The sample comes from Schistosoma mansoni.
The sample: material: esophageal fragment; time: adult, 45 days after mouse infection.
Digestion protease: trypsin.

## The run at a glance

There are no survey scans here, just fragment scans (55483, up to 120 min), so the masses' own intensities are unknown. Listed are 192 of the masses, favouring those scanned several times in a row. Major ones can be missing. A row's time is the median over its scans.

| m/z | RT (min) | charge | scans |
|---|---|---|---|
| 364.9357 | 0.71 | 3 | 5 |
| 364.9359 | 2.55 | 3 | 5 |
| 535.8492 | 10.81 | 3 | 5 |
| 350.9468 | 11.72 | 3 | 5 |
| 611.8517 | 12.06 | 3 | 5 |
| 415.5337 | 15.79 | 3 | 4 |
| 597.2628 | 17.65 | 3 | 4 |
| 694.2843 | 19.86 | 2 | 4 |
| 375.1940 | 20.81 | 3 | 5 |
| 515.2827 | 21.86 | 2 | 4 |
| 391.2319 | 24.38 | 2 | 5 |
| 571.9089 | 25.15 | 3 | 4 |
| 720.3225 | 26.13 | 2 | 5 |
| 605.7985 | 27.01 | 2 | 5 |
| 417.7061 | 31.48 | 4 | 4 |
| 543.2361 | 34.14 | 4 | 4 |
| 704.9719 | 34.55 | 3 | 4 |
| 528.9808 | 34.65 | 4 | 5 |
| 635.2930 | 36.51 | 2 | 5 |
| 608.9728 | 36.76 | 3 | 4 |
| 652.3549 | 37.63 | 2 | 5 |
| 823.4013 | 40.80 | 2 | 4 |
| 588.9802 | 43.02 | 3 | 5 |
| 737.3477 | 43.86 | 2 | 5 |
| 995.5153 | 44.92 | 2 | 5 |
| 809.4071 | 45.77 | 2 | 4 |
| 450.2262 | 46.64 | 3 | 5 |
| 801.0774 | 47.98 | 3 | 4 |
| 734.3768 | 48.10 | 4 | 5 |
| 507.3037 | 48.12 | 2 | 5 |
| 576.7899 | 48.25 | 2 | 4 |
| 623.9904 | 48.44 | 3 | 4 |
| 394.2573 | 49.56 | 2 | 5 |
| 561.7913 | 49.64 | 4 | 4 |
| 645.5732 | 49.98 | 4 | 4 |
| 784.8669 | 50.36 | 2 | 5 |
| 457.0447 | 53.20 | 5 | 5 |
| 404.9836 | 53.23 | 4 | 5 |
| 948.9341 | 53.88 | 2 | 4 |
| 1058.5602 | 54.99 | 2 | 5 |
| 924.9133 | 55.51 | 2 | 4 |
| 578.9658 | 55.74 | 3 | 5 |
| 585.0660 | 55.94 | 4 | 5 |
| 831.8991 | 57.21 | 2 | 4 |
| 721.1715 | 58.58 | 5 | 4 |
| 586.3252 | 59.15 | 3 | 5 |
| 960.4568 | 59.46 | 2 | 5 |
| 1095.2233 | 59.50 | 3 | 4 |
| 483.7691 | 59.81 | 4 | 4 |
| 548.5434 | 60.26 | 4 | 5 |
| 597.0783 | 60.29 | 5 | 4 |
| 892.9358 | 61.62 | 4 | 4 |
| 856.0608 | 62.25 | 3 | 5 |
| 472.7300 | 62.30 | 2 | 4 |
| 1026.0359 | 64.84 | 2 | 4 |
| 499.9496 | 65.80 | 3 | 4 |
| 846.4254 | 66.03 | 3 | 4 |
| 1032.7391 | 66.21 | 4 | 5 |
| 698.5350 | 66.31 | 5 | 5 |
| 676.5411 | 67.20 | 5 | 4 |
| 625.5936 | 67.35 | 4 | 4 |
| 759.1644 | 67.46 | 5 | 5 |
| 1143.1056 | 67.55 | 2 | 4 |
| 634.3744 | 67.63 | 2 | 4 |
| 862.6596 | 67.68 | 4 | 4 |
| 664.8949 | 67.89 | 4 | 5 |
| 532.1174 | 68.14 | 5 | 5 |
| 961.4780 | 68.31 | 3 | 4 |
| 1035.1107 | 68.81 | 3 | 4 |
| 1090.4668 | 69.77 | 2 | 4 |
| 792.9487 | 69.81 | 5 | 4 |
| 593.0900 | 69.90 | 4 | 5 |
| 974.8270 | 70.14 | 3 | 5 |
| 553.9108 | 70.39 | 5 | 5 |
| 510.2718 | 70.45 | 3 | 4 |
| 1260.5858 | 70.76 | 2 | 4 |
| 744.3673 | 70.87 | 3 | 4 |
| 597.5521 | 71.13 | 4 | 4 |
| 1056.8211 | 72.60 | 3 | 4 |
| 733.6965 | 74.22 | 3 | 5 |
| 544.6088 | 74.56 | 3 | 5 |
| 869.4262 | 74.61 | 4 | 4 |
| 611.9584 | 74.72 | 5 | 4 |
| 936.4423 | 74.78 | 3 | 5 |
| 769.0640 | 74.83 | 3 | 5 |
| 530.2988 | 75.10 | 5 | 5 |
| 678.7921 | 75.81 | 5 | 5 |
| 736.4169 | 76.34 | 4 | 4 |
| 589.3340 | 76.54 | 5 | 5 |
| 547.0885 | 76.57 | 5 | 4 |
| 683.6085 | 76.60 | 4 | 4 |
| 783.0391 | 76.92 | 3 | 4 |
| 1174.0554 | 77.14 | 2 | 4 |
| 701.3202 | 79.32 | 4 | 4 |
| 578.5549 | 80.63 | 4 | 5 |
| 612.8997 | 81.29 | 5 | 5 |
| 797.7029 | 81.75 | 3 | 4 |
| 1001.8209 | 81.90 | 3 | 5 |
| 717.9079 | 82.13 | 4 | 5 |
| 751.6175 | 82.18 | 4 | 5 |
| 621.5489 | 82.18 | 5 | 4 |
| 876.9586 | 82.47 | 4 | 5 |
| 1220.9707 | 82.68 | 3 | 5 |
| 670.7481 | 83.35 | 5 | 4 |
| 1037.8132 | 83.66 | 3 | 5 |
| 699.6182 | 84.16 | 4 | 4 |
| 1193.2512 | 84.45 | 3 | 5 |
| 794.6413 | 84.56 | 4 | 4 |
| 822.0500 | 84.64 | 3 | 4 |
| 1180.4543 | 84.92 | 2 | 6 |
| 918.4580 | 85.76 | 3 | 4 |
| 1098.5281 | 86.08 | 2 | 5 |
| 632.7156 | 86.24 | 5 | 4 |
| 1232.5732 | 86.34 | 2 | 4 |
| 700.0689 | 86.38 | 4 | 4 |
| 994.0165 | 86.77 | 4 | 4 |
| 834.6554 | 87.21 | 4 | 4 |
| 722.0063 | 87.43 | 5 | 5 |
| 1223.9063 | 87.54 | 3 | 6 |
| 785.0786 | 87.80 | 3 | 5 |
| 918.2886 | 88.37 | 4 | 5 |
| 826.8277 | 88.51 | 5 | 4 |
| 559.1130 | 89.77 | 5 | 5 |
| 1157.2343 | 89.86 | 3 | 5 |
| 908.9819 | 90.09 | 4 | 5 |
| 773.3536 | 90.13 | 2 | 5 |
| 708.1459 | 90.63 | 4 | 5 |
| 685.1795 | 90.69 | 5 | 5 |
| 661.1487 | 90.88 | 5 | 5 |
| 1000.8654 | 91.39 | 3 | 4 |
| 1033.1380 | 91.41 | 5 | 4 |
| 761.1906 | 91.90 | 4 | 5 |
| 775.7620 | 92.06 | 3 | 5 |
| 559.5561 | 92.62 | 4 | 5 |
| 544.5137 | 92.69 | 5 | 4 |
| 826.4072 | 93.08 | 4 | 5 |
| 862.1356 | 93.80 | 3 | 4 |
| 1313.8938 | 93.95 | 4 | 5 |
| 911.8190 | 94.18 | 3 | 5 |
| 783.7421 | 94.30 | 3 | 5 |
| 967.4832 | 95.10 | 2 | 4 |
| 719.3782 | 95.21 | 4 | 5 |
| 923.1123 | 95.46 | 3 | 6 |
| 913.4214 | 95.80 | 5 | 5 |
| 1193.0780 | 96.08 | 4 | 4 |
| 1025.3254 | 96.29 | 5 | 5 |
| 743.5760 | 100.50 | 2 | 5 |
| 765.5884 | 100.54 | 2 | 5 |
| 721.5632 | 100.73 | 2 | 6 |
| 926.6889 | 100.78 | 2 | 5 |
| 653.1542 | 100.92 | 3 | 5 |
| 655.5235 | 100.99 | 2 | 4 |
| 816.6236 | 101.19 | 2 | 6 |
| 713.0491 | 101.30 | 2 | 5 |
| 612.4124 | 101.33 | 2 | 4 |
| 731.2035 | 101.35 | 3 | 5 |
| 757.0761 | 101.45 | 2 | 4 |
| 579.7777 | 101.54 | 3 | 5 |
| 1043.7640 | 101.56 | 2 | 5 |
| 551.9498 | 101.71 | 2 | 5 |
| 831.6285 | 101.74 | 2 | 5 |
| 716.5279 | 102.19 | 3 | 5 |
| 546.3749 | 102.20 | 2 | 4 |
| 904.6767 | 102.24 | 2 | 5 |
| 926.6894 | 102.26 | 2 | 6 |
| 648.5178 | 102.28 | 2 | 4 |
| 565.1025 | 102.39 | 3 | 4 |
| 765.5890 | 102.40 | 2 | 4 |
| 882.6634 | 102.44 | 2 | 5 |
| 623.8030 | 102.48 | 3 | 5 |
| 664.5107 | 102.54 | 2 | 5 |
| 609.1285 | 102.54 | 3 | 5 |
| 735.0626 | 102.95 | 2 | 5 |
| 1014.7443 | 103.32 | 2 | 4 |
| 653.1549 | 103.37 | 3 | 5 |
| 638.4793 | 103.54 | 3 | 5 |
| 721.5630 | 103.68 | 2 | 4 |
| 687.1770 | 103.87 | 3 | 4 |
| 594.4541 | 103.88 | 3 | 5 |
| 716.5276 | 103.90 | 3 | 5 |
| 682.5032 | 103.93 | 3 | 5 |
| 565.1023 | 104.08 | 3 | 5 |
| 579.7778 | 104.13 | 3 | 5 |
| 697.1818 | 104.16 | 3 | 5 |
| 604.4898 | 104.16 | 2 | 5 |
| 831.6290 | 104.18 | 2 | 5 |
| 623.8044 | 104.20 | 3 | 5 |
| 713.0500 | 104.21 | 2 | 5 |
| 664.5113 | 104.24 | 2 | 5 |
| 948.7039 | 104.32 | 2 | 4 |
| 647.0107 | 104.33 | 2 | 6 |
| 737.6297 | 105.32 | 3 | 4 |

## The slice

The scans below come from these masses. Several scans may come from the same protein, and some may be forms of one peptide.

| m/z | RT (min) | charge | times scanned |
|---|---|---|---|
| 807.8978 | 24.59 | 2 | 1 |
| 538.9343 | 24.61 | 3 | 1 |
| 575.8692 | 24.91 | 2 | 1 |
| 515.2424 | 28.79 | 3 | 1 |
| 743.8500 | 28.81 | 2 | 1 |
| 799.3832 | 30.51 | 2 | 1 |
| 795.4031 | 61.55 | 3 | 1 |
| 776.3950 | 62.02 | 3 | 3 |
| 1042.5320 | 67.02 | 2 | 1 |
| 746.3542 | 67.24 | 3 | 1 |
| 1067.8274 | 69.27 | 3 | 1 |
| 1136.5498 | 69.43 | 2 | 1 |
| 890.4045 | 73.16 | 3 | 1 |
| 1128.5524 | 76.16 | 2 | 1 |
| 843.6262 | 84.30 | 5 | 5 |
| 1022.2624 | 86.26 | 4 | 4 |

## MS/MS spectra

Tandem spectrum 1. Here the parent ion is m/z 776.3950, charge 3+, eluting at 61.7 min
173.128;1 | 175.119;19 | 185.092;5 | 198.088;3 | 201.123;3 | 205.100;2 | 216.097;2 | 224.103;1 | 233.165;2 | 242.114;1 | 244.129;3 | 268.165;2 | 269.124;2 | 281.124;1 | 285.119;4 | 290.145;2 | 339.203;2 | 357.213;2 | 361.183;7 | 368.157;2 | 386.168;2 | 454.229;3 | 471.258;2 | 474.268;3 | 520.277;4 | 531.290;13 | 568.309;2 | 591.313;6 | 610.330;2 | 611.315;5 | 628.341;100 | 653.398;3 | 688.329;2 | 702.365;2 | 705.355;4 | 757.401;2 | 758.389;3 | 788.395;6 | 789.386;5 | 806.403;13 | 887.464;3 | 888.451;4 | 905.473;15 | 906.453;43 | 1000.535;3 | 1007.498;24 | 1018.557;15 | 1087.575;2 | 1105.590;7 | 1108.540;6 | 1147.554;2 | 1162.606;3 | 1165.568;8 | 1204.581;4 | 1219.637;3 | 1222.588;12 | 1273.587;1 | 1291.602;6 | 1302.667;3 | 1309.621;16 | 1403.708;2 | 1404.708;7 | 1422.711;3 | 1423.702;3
Assignments:
173.128,int(TV-CO)
175.119,y(1)
198.088,int(NT-H2O)
201.123,int(TV)
216.097,int(NT)
244.129,b(2)
268.165,int(PGI)
290.145,y(2)
339.203,b(3)-H2O
357.213,b(3)
361.183,y(3)
454.229,int(PGIAD)
474.268,y(4)
520.277,b(4)
531.290,y(5)
591.313,b(5)
611.315,y(6)-NH3
628.341,y(6)
688.329,b(6)-NH3
702.365,b(14)-H2O++
705.355,b(6)
757.401,y(7)-H2O
758.389,y(7)-NH3
788.395,b(7)-H2O
806.403,b(7)
887.464,b(8)-H2O
888.451,b(8)-NH3
905.473,b(8)
906.453,y(8)
1007.498,y(9)
1018.557,b(9)
1087.575,b(10)-H2O
1105.590,b(10)
1108.540,y(10)
1147.554,y(11)-H2O
1162.606,b(11)
1165.568,y(11)
1204.581,y(12)-H2O
1219.637,b(12)
1222.588,y(12)
1291.602,y(13)-H2O
1302.667,b(13)-H2O
1309.621,y(13)
1403.708,b(14)-H2O
1404.708,b(14)-NH3
1422.711,y(14)
1423.702,y(14) isotope
Candidate: KDLYANTVLSGGTTMFPGIADR
Estimated confidence: 0.99
Source protein: Actin-2 (P53471)

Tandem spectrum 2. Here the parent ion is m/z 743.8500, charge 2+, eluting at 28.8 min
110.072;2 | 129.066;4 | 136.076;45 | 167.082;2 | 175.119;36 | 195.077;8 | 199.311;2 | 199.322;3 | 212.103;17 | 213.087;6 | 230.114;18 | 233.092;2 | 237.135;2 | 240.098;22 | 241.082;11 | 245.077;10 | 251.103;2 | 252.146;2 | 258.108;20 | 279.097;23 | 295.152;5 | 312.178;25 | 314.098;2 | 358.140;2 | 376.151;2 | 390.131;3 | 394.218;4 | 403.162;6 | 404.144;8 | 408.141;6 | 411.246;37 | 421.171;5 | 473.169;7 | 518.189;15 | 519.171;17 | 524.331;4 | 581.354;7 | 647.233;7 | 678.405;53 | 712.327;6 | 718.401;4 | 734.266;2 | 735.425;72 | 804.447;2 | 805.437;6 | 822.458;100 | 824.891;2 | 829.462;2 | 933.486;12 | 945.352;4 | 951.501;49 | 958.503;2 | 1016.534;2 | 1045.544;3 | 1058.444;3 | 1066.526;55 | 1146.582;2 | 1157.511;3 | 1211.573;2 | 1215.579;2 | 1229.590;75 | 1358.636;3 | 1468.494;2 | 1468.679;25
Assignments:
110.072,H immonium
136.076,Y immonium
175.119,y(1)
212.103,int(GPG)
230.114,a(2)
237.135,int(VH)
240.098,b(2)-H2O
241.082,b(2)-NH3
245.077,int(DE)
251.103,int(YD-CO)
258.108,b(2)
279.097,int(YD)
295.152,y(2)-NH3
312.178,y(2)
390.131,int(EYD-H2O)
394.218,y(3)-NH3
403.162,b(3)-H2O
404.144,b(3)-NH3
408.141,int(EYD)
411.246,y(3)
421.171,b(3)
518.189,b(4)-H2O
519.171,b(4)-NH3
524.331,y(4)
581.354,y(5)
647.233,b(5)-H2O
678.405,y(6)
718.401,y(7)-NH3
734.266,b(6)-H2O
735.425,y(7)
804.447,y(8)-H2O
805.437,y(8)-NH3
822.458,y(8)
933.486,y(9)-H2O
945.352,b(9)-H2O
951.501,y(9)
1058.444,b(10)-H2O
1066.526,y(10)
1157.511,b(11)-H2O
1211.573,y(11)-H2O
1229.590,y(11)
1358.636,y(12)
Candidate: QEYDESGPGIVHR
Estimated confidence: 0.99
Source protein: Actin-2 (P53471)

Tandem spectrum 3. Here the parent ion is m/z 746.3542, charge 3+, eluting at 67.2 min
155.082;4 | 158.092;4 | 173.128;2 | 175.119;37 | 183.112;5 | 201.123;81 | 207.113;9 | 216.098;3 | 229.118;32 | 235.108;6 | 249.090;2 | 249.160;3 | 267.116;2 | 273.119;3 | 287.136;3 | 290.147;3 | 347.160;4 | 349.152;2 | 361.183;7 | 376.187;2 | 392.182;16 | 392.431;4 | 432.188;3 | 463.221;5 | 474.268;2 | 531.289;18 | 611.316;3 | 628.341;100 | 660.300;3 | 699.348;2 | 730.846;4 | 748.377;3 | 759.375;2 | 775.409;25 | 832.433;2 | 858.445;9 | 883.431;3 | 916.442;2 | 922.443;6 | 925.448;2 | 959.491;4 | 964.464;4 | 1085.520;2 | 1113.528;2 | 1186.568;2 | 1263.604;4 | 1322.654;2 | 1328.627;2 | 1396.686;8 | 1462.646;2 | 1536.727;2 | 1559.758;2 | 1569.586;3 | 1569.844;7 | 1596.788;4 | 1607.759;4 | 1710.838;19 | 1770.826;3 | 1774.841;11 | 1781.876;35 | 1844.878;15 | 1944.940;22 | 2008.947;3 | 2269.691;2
Assignments: no assignments
Candidate: unassigned

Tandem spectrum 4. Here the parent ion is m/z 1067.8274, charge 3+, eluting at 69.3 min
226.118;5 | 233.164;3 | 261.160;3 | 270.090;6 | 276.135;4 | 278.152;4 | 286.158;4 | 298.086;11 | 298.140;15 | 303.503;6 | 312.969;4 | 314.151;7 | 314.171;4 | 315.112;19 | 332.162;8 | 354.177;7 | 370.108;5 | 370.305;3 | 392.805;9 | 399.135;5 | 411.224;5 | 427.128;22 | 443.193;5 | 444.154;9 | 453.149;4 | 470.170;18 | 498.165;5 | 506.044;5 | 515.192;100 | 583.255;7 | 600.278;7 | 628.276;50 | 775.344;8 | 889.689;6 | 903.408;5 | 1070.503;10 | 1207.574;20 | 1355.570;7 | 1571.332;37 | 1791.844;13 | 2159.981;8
Assignments:
226.118,int(QP)
233.164,int(LF-CO)
261.160,int(LF)
276.135,int(FQ)
278.152,y(2)
298.140,int(PEA)
314.151,int(PSF-H2O)
314.171,int(EAL)
315.112,b(2)
332.162,int(PSF)
411.224,int(PEAL)
444.154,b(3)
515.192,b(4)
600.278,a(5)
628.276,b(5)
775.344,b(6)
903.408,b(7)
1207.574,y(10)
Candidate: [Carbamidomethyl]-C[Carbamidomethyl]PEALFQPSFLGM[Oxidation]ESAGVHETTFNSIMK
Estimated confidence: 0.30
Runners-up: [Carbamidomethyl]-C[Carbamidomethyl]PEALFQP[Oxidation]SFLGMESAGVHETTFNSIMK [0.05]; something else [0.65]
Too few site-determining ions to place the modification firmly.
Source protein: Actin-2 (P53471), if the peptide is right

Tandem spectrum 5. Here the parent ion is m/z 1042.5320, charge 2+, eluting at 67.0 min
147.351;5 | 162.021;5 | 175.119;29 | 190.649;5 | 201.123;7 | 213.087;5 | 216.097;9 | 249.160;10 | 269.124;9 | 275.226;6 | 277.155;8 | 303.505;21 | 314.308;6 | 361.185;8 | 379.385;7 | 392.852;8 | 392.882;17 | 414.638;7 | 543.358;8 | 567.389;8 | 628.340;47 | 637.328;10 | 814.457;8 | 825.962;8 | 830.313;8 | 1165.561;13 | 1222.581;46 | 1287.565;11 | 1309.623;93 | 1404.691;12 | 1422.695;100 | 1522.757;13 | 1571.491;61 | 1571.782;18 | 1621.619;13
Relative to scan 1, this peptide measures about 243.11 Da lighter. Shared peaks include scan 1's y(1), y(3), y(6), y(11), y(12) and y(14).
Assignments:
175.119,y(1)
201.123,int(TV)
216.097,int(NT)
249.160,a(2)
277.155,b(2)
361.185,y(3)
628.340,y(6)
1165.561,y(11)
1222.581,y(12)
1309.623,b(13)
1404.691,y(14)-H2O
1422.695,y(14)
Candidate: LYANTVLSGGTTMFPGIADR
Estimated confidence: 0.90
Source protein: Actin-2 (P53471)

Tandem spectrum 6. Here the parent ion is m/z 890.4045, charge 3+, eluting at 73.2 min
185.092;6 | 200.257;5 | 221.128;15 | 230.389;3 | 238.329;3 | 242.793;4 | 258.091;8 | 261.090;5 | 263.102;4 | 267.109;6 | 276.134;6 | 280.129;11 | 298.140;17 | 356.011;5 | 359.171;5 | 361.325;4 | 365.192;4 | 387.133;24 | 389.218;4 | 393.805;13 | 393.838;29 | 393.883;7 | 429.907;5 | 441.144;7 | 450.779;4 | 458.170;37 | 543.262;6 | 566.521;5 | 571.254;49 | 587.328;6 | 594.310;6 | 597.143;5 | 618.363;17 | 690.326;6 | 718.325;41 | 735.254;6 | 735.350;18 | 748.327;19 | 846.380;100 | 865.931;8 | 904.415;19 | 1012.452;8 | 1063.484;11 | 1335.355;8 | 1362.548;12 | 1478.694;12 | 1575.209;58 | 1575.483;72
Assignments:
185.092,int(PS)
258.091,b(2)
261.090,int(ME)
263.102,y(2)-NH3
267.109,int(HE)
276.134,int(FQ)
280.129,y(2)
298.140,int(PEA)
365.192,int(AGVH)
387.133,b(3)
389.218,int(LFQ)
458.170,b(4)
543.262,a(5)
571.254,b(5)
690.326,a(6)
718.325,b(6)
748.327,y(6)
846.380,b(7)
904.415,y(8)
1012.452,b(9)-H2O
Candidate: C[Carbamidomethyl]PEALFQPSFLGMESAGVHETTFN
Estimated confidence: 0.90
Source protein: Actin-2 (P53471)

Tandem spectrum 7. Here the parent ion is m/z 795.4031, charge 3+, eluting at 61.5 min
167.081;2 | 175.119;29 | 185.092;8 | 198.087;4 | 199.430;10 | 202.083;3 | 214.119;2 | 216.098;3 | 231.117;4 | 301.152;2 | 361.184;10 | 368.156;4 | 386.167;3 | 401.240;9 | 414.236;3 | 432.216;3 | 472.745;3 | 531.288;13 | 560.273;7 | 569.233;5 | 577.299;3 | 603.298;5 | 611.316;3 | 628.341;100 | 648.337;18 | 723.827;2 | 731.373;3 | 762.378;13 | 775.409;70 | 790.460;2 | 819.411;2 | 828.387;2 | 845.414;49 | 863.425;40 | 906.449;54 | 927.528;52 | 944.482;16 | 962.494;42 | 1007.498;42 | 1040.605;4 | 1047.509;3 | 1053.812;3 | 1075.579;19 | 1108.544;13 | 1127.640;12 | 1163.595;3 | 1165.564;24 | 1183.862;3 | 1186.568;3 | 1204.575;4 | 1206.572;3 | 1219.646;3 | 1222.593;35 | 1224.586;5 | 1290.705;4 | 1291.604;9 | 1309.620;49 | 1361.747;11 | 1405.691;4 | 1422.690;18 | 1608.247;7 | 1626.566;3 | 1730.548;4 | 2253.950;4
Compared with scan 1, this peptide measures about 57.02 Da heavier. Recurring here: scan 1's y(5), y(6), y(8), y(9), y(10), y(11), y(12) and y(13). Shifted by that mass: that scan's b(2) to 301.152, b(3) to 414.236, b(4) to 577.299, b(5) to 648.337, b(6) to 762.378.
Assignments:
175.119,y(1)
198.087,int(NT-H2O)
202.083,int(SGG)
216.098,int(NT)
301.152,b(2)
361.184,y(3)
401.240,int(TVLS)
414.236,b(3)
432.216,b(7)++
472.745,b(8)-H2O++
531.288,y(5)
560.273,b(4)-NH3
577.299,b(4)
611.316,y(6)-NH3
628.341,y(6)
648.337,b(5)
762.378,b(6)
775.409,y(7)
845.414,b(7)-H2O
863.425,b(7)
906.449,y(8)
944.482,b(8)-H2O
962.494,b(8)
1007.498,y(9)
1075.579,b(9)
1108.544,y(10)
1165.564,y(11)
1204.575,y(12)-H2O
1222.593,y(12)
1291.604,y(13)-H2O
1309.620,y(13)
Candidate: [Carbamidomethyl]-KDLYANTVLSGGTTMFPGIADR
Estimated confidence: 0.75
Runners-up: something else [0.25]
Source protein: Actin-2 (P53471), if the peptide is right

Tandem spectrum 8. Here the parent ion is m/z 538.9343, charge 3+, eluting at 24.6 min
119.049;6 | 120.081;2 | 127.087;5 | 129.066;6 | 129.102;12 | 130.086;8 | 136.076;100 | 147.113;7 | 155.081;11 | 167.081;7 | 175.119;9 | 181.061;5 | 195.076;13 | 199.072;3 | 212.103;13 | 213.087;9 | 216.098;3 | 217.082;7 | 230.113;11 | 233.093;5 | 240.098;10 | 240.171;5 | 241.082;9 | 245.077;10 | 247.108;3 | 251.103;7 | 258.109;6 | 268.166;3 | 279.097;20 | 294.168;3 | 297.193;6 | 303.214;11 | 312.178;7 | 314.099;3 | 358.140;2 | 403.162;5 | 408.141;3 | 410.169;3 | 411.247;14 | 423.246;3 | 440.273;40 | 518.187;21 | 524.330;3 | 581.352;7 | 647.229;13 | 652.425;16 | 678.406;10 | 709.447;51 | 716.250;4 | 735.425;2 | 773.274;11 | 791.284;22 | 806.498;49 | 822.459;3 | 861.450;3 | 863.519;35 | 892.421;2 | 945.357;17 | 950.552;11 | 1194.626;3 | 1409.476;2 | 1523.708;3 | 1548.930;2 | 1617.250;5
Against scan 2, this peptide measures about 128.10 Da heavier. The peaks in common include that scan's b(2). Shifted by that mass: that scan's y(1) to 303.214 (y(2) here), y(2) to 440.273 (y(3) here), y(4) to 652.425 (y(5) here), y(5) to 709.447 (y(6) here), y(6) to 806.498 (y(7) here).
Assignments:
127.087,int(GP-CO)
129.102,y(1)-H2O
130.086,y(1)-NH3
136.076,Y immonium
147.113,y(1)
155.081,int(GP)
199.072,int(ES-H2O)
212.103,int(GPG)
217.082,int(ES)
230.113,a(2)
240.098,b(2)-H2O
241.082,b(2)-NH3
245.077,int(DE)
251.103,int(YD-CO)
258.109,b(2)
268.166,int(PGI)
279.097,int(YD)
294.168,int(HR)
303.214,y(2)
403.162,b(3)-H2O
408.141,int(EYD)
423.246,y(3)-NH3
440.273,y(3)
518.187,b(4)-H2O
647.229,b(5)-H2O
652.425,y(5)
709.447,y(6)
791.284,b(7)-H2O
806.498,y(7)
863.519,y(8)
945.357,b(9)-H2O
950.552,y(9)
1194.626,y(11)
Candidate: QEYDESGPGIVHRK
Estimated confidence: 0.99
Source protein: Actin-2 (P53471)

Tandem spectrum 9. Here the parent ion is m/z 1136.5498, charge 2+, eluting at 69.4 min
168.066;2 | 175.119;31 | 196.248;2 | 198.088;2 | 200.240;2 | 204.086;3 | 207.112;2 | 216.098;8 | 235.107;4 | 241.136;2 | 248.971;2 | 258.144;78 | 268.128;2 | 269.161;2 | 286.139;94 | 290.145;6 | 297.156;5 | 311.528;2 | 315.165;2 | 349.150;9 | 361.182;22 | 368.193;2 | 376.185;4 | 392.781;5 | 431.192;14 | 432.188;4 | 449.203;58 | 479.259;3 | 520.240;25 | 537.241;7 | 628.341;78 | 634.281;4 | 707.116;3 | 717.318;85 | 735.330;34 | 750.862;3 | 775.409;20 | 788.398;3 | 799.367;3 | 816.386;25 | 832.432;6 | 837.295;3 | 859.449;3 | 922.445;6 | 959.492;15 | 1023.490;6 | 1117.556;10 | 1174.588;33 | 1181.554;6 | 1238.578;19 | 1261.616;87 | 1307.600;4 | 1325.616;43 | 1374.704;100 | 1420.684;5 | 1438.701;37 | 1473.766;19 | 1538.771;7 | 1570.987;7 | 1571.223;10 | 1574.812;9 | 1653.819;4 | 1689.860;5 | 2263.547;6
Relative to scan 1, the neutral mass is about 55.08 Da lighter. The peaks in common include that scan's y(1), y(2), y(3) and y(6).
Assignments:
175.119,y(1)
198.088,int(NT-H2O)
207.112,int(YA-CO)
216.098,int(NT)
235.107,int(YA)
258.144,a(2)
268.128,b(2)-H2O
286.139,b(2)
290.145,y(2)
297.156,int(NTV-H2O)
315.165,int(NTV)
349.150,int(YAN)
361.182,y(3)
431.192,b(3)-H2O
449.203,b(3)
520.240,b(4)
628.341,y(6)
634.281,b(5)
717.318,b(6)-H2O
735.330,b(6)
775.409,y(7)
816.386,b(7)-H2O
922.445,y(8)
959.492,y(9)-CH4SO
1023.490,y(9)
1117.556,y(11)-CH4SO
1174.588,y(12)-CH4SO
1181.554,y(11)
1238.578,y(12)
1261.616,y(13)-CH4SO
1307.600,y(13)-H2O
1325.616,y(13)
1374.704,y(14)-CH4SO
1420.684,y(14)-H2O
1438.701,y(14)
1473.766,y(15)-CH4SO
1574.812,y(16)-CH4SO
Candidate: [Carbamidomethyl]-DLYANTVLSGGTTM[Oxidation]FPGIADR
Estimated confidence: 0.75
Runners-up: something else [0.25]
Source protein: Actin-2 (P53471), if the peptide is right

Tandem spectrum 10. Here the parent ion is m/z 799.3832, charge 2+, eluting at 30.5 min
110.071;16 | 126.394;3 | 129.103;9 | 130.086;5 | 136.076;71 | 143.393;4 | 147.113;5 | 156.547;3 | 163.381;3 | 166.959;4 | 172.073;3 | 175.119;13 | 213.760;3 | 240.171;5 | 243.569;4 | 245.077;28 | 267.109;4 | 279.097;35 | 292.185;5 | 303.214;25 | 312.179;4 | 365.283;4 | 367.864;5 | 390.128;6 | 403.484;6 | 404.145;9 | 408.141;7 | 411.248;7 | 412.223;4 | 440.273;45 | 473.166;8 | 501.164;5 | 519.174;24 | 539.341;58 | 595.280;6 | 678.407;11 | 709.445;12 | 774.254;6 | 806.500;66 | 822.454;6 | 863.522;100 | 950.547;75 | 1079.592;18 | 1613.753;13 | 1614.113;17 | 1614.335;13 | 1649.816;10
Against scan 8, the neutral mass is about 17.03 Da lighter. Shared peaks include scan 8's y(1), y(2), y(3), y(6), y(7), y(8) and y(9).
Assignments:
110.071,H immonium
129.103,y(1)-H2O
130.086,y(1)-NH3
136.076,Y immonium
147.113,y(1)
245.077,int(DE)
279.097,int(YD)
303.214,y(2)
390.128,int(EYD-H2O)
404.145,b(3)
408.141,int(EYD)
440.273,y(3)
501.164,b(4)-H2O
519.174,b(4)
539.341,y(4)
709.445,y(6)
774.254,b(7)-H2O
806.500,y(7)
863.522,y(8)
950.547,y(9)
1079.592,y(10)
Candidate: [Gln->pyro-Glu]-QEYDESGPGIVHRK
Estimated confidence: 0.99
Source protein: Actin-2 (P53471)

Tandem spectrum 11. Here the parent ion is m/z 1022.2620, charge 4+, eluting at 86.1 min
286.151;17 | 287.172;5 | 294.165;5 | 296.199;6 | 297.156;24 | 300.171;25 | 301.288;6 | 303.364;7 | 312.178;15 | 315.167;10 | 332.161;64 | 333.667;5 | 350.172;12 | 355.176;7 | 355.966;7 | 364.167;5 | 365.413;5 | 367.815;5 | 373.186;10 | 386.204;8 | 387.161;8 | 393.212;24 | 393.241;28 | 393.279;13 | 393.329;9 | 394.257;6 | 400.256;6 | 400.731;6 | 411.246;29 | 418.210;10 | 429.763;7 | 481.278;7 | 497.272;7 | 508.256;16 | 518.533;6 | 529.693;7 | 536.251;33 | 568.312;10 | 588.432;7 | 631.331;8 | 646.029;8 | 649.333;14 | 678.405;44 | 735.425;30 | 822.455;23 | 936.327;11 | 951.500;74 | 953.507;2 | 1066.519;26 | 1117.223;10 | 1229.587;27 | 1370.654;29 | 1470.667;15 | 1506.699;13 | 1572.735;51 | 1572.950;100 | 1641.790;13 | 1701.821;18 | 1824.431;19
Compared with scan 2, the neutral mass is about 2599.33 Da heavier. Shared peaks include that scan's y(2), y(3), y(6), y(7), y(8), y(9), y(10) and y(11).
Assignments:
294.165,y(2)-H2O
300.171,int(WI)
312.178,y(2)
315.167,int(IGGS)
332.161,b(3)-H2O
350.172,b(3)
355.176,int(SVW-H2O)
373.186,int(SVW)
386.204,int(KQE)
411.246,y(3)
508.256,a(4)
536.251,b(4)
631.331,b(5)-H2O
649.333,b(5)
678.405,y(6)
735.425,y(7)
822.455,y(8)
951.500,y(9)
1066.519,y(10)
1229.587,y(11)
1701.821,y(15)
Candidate: YSVWIGGSILASLSTFQQM[Oxidation]WISKQEYDESGPGIVHR
Estimated confidence: 0.90
Source protein: Actin-2 (P53471)

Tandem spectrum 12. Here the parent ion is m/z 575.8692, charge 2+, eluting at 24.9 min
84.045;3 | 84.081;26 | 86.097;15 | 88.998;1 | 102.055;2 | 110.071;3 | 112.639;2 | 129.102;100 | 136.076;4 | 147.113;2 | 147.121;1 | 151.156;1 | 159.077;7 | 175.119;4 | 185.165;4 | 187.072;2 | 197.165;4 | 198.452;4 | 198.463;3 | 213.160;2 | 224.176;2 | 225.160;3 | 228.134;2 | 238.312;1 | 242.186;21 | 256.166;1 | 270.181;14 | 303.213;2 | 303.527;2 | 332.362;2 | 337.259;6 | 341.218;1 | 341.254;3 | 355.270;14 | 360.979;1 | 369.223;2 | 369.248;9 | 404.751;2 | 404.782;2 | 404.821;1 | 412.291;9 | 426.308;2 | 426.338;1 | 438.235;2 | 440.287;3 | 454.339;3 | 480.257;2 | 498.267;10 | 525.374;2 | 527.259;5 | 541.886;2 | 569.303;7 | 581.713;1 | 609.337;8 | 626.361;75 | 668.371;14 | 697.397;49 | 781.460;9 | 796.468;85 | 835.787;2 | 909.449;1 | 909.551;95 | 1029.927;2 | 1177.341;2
Assignments:
84.045,E-H2O immonium
84.081,K-NH3 immonium
86.097,L/I immonium
102.055,E immonium
129.102,y(1)-H2O
147.113,y(1)
185.165,int(IV-CO)
213.160,int(IV)
224.176,b(2)-H2O
225.160,b(2)-NH3
242.186,b(2)
303.213,y(2)
337.259,b(3)-H2O
341.254,int(KIV)
355.270,b(3)
412.291,int(KIVA)
454.339,b(4)
480.257,int(PPER)
525.374,b(5)
609.337,y(5)-NH3
626.361,y(5)
697.397,y(6)
796.468,y(7)
909.551,y(8)
Candidate: IKIVAPPERK
Estimated confidence: 0.99
Source protein: Actin-2 (P53471)

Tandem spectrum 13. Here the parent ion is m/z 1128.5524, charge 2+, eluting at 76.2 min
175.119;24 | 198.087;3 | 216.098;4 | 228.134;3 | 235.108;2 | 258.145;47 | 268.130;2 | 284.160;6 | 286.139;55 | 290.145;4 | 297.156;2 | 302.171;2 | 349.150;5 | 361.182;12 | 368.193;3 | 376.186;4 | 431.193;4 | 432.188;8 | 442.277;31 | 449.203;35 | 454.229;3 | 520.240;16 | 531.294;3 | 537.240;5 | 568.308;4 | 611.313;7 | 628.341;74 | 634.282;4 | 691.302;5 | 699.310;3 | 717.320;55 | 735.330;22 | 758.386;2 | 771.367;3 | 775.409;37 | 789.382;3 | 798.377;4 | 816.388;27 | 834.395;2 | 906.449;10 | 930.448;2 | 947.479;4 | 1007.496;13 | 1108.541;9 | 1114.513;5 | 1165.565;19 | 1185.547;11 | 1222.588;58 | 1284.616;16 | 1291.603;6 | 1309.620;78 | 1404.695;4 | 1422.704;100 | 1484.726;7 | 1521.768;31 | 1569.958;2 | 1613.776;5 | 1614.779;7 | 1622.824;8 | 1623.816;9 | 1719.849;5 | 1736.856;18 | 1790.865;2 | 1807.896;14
Relative to scan 1, this peptide measures about 71.07 Da lighter. The peaks in common include that scan's y(6), y(8), y(9), y(10), y(11), y(12), y(13) and y(14). Shifted by that mass: scan 1's b(3) to 286.139 (b(2) here), b(4) to 449.203 (b(3) here), b(5) to 520.240 (b(4) here), b(6) to 634.282 (b(5) here), b(7) to 735.330 (b(6) here).
Assignments:
175.119,y(1)
198.087,int(NT-H2O)
216.098,int(NT)
235.108,int(YA)
258.145,a(2)
268.130,b(2)-H2O
286.139,b(2)
290.145,y(2)
349.150,int(YAN)
361.182,y(3)
431.193,b(3)-H2O
449.203,b(3)
454.229,int(PGIAD)
520.240,b(4)
611.313,y(6)-NH3
628.341,y(6)
634.282,b(5)
717.320,b(6)-H2O
735.330,b(6)
758.386,y(7)-NH3
775.409,y(7)
816.388,b(7)-H2O
834.395,b(7)
906.449,y(8)
930.448,b(8)-NH3
947.479,b(8)
1007.496,y(9)
1108.541,y(10)
1165.565,y(11)
1222.588,y(12)
1291.603,y(13)-H2O
1309.620,y(13)
1404.695,y(14)-H2O
1422.704,y(14)
1521.768,y(15)
1622.824,y(16)
1623.816,y(16) isotope
1719.849,y(17)-NH3
1736.856,y(17)
1790.865,y(18)-NH3
1807.896,y(18)
Candidate: [Carbamidomethyl]-DLYANTVLSGGTTMFPGIADR
Estimated confidence: 0.70
Runners-up: something else [0.30]
Source protein: Actin-2 (P53471), if the peptide is right

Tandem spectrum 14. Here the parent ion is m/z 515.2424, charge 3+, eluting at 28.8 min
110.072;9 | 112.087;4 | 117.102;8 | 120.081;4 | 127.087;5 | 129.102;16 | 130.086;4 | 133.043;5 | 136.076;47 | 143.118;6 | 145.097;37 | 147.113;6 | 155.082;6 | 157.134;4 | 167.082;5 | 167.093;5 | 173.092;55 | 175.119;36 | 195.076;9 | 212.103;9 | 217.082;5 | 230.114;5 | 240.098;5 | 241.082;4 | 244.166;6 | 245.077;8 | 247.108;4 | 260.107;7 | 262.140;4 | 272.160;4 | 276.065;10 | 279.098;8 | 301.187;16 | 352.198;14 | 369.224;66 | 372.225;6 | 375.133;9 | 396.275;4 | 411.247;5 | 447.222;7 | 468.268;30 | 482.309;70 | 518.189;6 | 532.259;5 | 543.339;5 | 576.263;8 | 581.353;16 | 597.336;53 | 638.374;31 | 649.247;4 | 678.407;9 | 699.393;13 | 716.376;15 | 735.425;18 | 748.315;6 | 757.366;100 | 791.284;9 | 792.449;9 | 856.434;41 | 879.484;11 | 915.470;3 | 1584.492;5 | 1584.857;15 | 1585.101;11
Against scan 2, the neutral mass is about 57.02 Da heavier. Shared peaks include that scan's y(1). Shifted by that mass: that scan's y(3) to 468.268, y(4) to 581.353, y(5) to 638.374, y(6) to 735.425, y(7) to 792.449.
Assignments:
110.072,H immonium
112.087,R-NH3 immonium
136.076,Y immonium
175.119,y(1)
212.103,int(GPG)
230.114,a(2)
240.098,b(2)-H2O
241.082,b(2)-NH3
468.268,y(3)
518.189,b(4)-H2O
581.353,y(4)
638.374,y(5)
735.425,y(6)
791.284,b(7)-H2O
792.449,y(7)
879.484,y(8)
Candidate: QEYDESGPGIVH[Carbamidomethyl]R
Estimated confidence: 0.70
Runners-up: something else [0.30]
Source protein: Actin-2 (P53471), if the peptide is right

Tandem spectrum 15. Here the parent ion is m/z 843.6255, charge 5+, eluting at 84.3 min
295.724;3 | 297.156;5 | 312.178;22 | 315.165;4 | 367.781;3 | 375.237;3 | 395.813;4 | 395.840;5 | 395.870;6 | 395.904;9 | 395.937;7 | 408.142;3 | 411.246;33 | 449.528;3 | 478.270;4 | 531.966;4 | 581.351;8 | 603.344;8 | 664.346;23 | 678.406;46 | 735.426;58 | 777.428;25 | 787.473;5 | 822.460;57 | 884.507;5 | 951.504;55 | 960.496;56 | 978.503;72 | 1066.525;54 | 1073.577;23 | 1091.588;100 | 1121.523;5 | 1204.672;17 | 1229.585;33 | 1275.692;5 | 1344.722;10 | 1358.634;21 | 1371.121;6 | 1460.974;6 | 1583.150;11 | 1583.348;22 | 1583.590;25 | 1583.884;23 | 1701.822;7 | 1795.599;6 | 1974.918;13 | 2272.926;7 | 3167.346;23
Compared with scan 11, this peptide measures about 128.07 Da heavier. The peaks in common include scan 11's y(3), y(6), y(7), y(8), y(9), y(10), y(11) and y(15).
Assignments:
312.178,y(2)
315.165,int(IGGS)
408.142,int(EYD)
411.246,y(3)
478.270,b(4)
581.351,y(5)
664.346,b(5)
678.406,y(6)
735.426,y(7)
777.428,b(6)
822.460,y(8)
951.504,y(9)
960.496,b(9)-H2O
978.503,b(9)
1066.525,y(10)
1073.577,b(10)-H2O
1091.588,b(10)
1204.672,b(11)
1229.585,y(11)
1344.722,b(13)-H2O
1358.634,y(12)
1701.822,y(15)
Candidate: KYSVWIGGSILASLSTFQQM[Oxidation]WISKQEYDESGPGIVHR
Estimated confidence: 0.99
Source protein: Actin-2 (P53471)

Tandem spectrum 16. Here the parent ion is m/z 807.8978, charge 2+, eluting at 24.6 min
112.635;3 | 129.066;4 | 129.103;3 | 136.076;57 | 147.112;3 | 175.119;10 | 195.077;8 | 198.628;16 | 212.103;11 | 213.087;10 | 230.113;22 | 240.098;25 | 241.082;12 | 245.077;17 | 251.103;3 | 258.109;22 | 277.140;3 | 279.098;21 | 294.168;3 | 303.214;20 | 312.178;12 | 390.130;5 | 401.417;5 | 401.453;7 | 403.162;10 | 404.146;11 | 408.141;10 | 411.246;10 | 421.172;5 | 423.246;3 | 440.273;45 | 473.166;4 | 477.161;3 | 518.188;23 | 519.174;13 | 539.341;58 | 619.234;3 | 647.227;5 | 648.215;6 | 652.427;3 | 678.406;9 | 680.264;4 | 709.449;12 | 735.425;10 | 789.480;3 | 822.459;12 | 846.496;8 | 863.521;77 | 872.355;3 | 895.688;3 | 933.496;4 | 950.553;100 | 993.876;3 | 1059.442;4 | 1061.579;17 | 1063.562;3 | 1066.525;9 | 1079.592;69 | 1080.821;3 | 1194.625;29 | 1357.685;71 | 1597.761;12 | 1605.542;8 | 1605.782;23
The same neutral mass as scan 8, at another charge and at about the same time. Shared peaks include scan 8's y(1), y(2), y(3), y(5), y(6), y(8), y(9) and y(11).
Assignments:
129.103,y(1)-H2O
136.076,Y immonium
147.112,y(1)
212.103,int(GPG)
230.113,a(2)
240.098,b(2)-H2O
241.082,b(2)-NH3
245.077,int(DE)
251.103,int(YD-CO)
258.109,b(2)
279.098,int(YD)
294.168,int(HR)
303.214,y(2)
390.130,int(EYD-H2O)
403.162,b(3)-H2O
404.146,b(3)-NH3
408.141,int(EYD)
421.172,b(3)
423.246,y(3)-NH3
440.273,y(3)
518.188,b(4)-H2O
519.174,b(4)-NH3
539.341,y(4)
647.227,b(5)-H2O
648.215,b(5)-NH3
652.427,y(5)
709.449,y(6)
789.480,y(7)-NH3
846.496,y(8)-NH3
863.521,y(8)
950.553,y(9)
1061.579,y(10)-H2O
1079.592,y(10)
1194.625,y(11)
1357.685,y(12)
Candidate: QEYDESGPGIVHRK
Estimated confidence: 0.99
Source protein: Actin-2 (P53471)

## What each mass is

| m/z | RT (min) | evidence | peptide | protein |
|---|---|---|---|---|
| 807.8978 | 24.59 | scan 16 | QEYDESGPGIVHRK | Actin-2 (P53471) |
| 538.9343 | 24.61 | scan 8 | QEYDESGPGIVHRK | Actin-2 (P53471) |
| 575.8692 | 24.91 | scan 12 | IKIVAPPERK | Actin-2 (P53471) |
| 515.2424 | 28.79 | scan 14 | QEYDESGPGIVH[Carbamidomethyl]R (uncertain) | Actin-2 (P53471), if the peptide is right |
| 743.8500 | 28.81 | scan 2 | QEYDESGPGIVHR | Actin-2 (P53471) |
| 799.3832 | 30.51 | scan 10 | [Gln->pyro-Glu]-QEYDESGPGIVHRK | Actin-2 (P53471) |
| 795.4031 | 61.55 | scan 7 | [Carbamidomethyl]-KDLYANTVLSGGTTMFPGIADR (uncertain) | Actin-2 (P53471), if the peptide is right |
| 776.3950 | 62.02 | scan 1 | KDLYANTVLSGGTTMFPGIADR | Actin-2 (P53471) |
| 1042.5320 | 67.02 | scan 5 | LYANTVLSGGTTMFPGIADR | Actin-2 (P53471) |
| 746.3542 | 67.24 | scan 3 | not assigned | - |
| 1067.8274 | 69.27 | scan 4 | [Carbamidomethyl]-C[Carbamidomethyl]PEALFQPSFLGM[Oxidation]ESAGVHETTFNSIMK (only a guess) | Actin-2 (P53471), if the peptide is right |
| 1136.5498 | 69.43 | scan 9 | [Carbamidomethyl]-DLYANTVLSGGTTM[Oxidation]FPGIADR (uncertain) | Actin-2 (P53471), if the peptide is right |
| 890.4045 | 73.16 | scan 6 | C[Carbamidomethyl]PEALFQPSFLGMESAGVHETTFN | Actin-2 (P53471) |
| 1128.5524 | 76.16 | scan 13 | [Carbamidomethyl]-DLYANTVLSGGTTMFPGIADR (uncertain) | Actin-2 (P53471), if the peptide is right |
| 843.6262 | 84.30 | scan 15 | KYSVWIGGSILASLSTFQQM[Oxidation]WISKQEYDESGPGIVHR | Actin-2 (P53471) |
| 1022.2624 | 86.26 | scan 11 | YSVWIGGSILASLSTFQQM[Oxidation]WISKQEYDESGPGIVHR | Actin-2 (P53471) |

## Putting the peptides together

- Scans 1, 2, 5, 6, 8, 10, 11, 12, 15 and 16: 8 peptides of Actin-2 (P53471). These scans cover residues 258-281, 292-313 and 328-374 of its 376 residues. Scans 4, 7, 9, 13 and 14 may belong here too.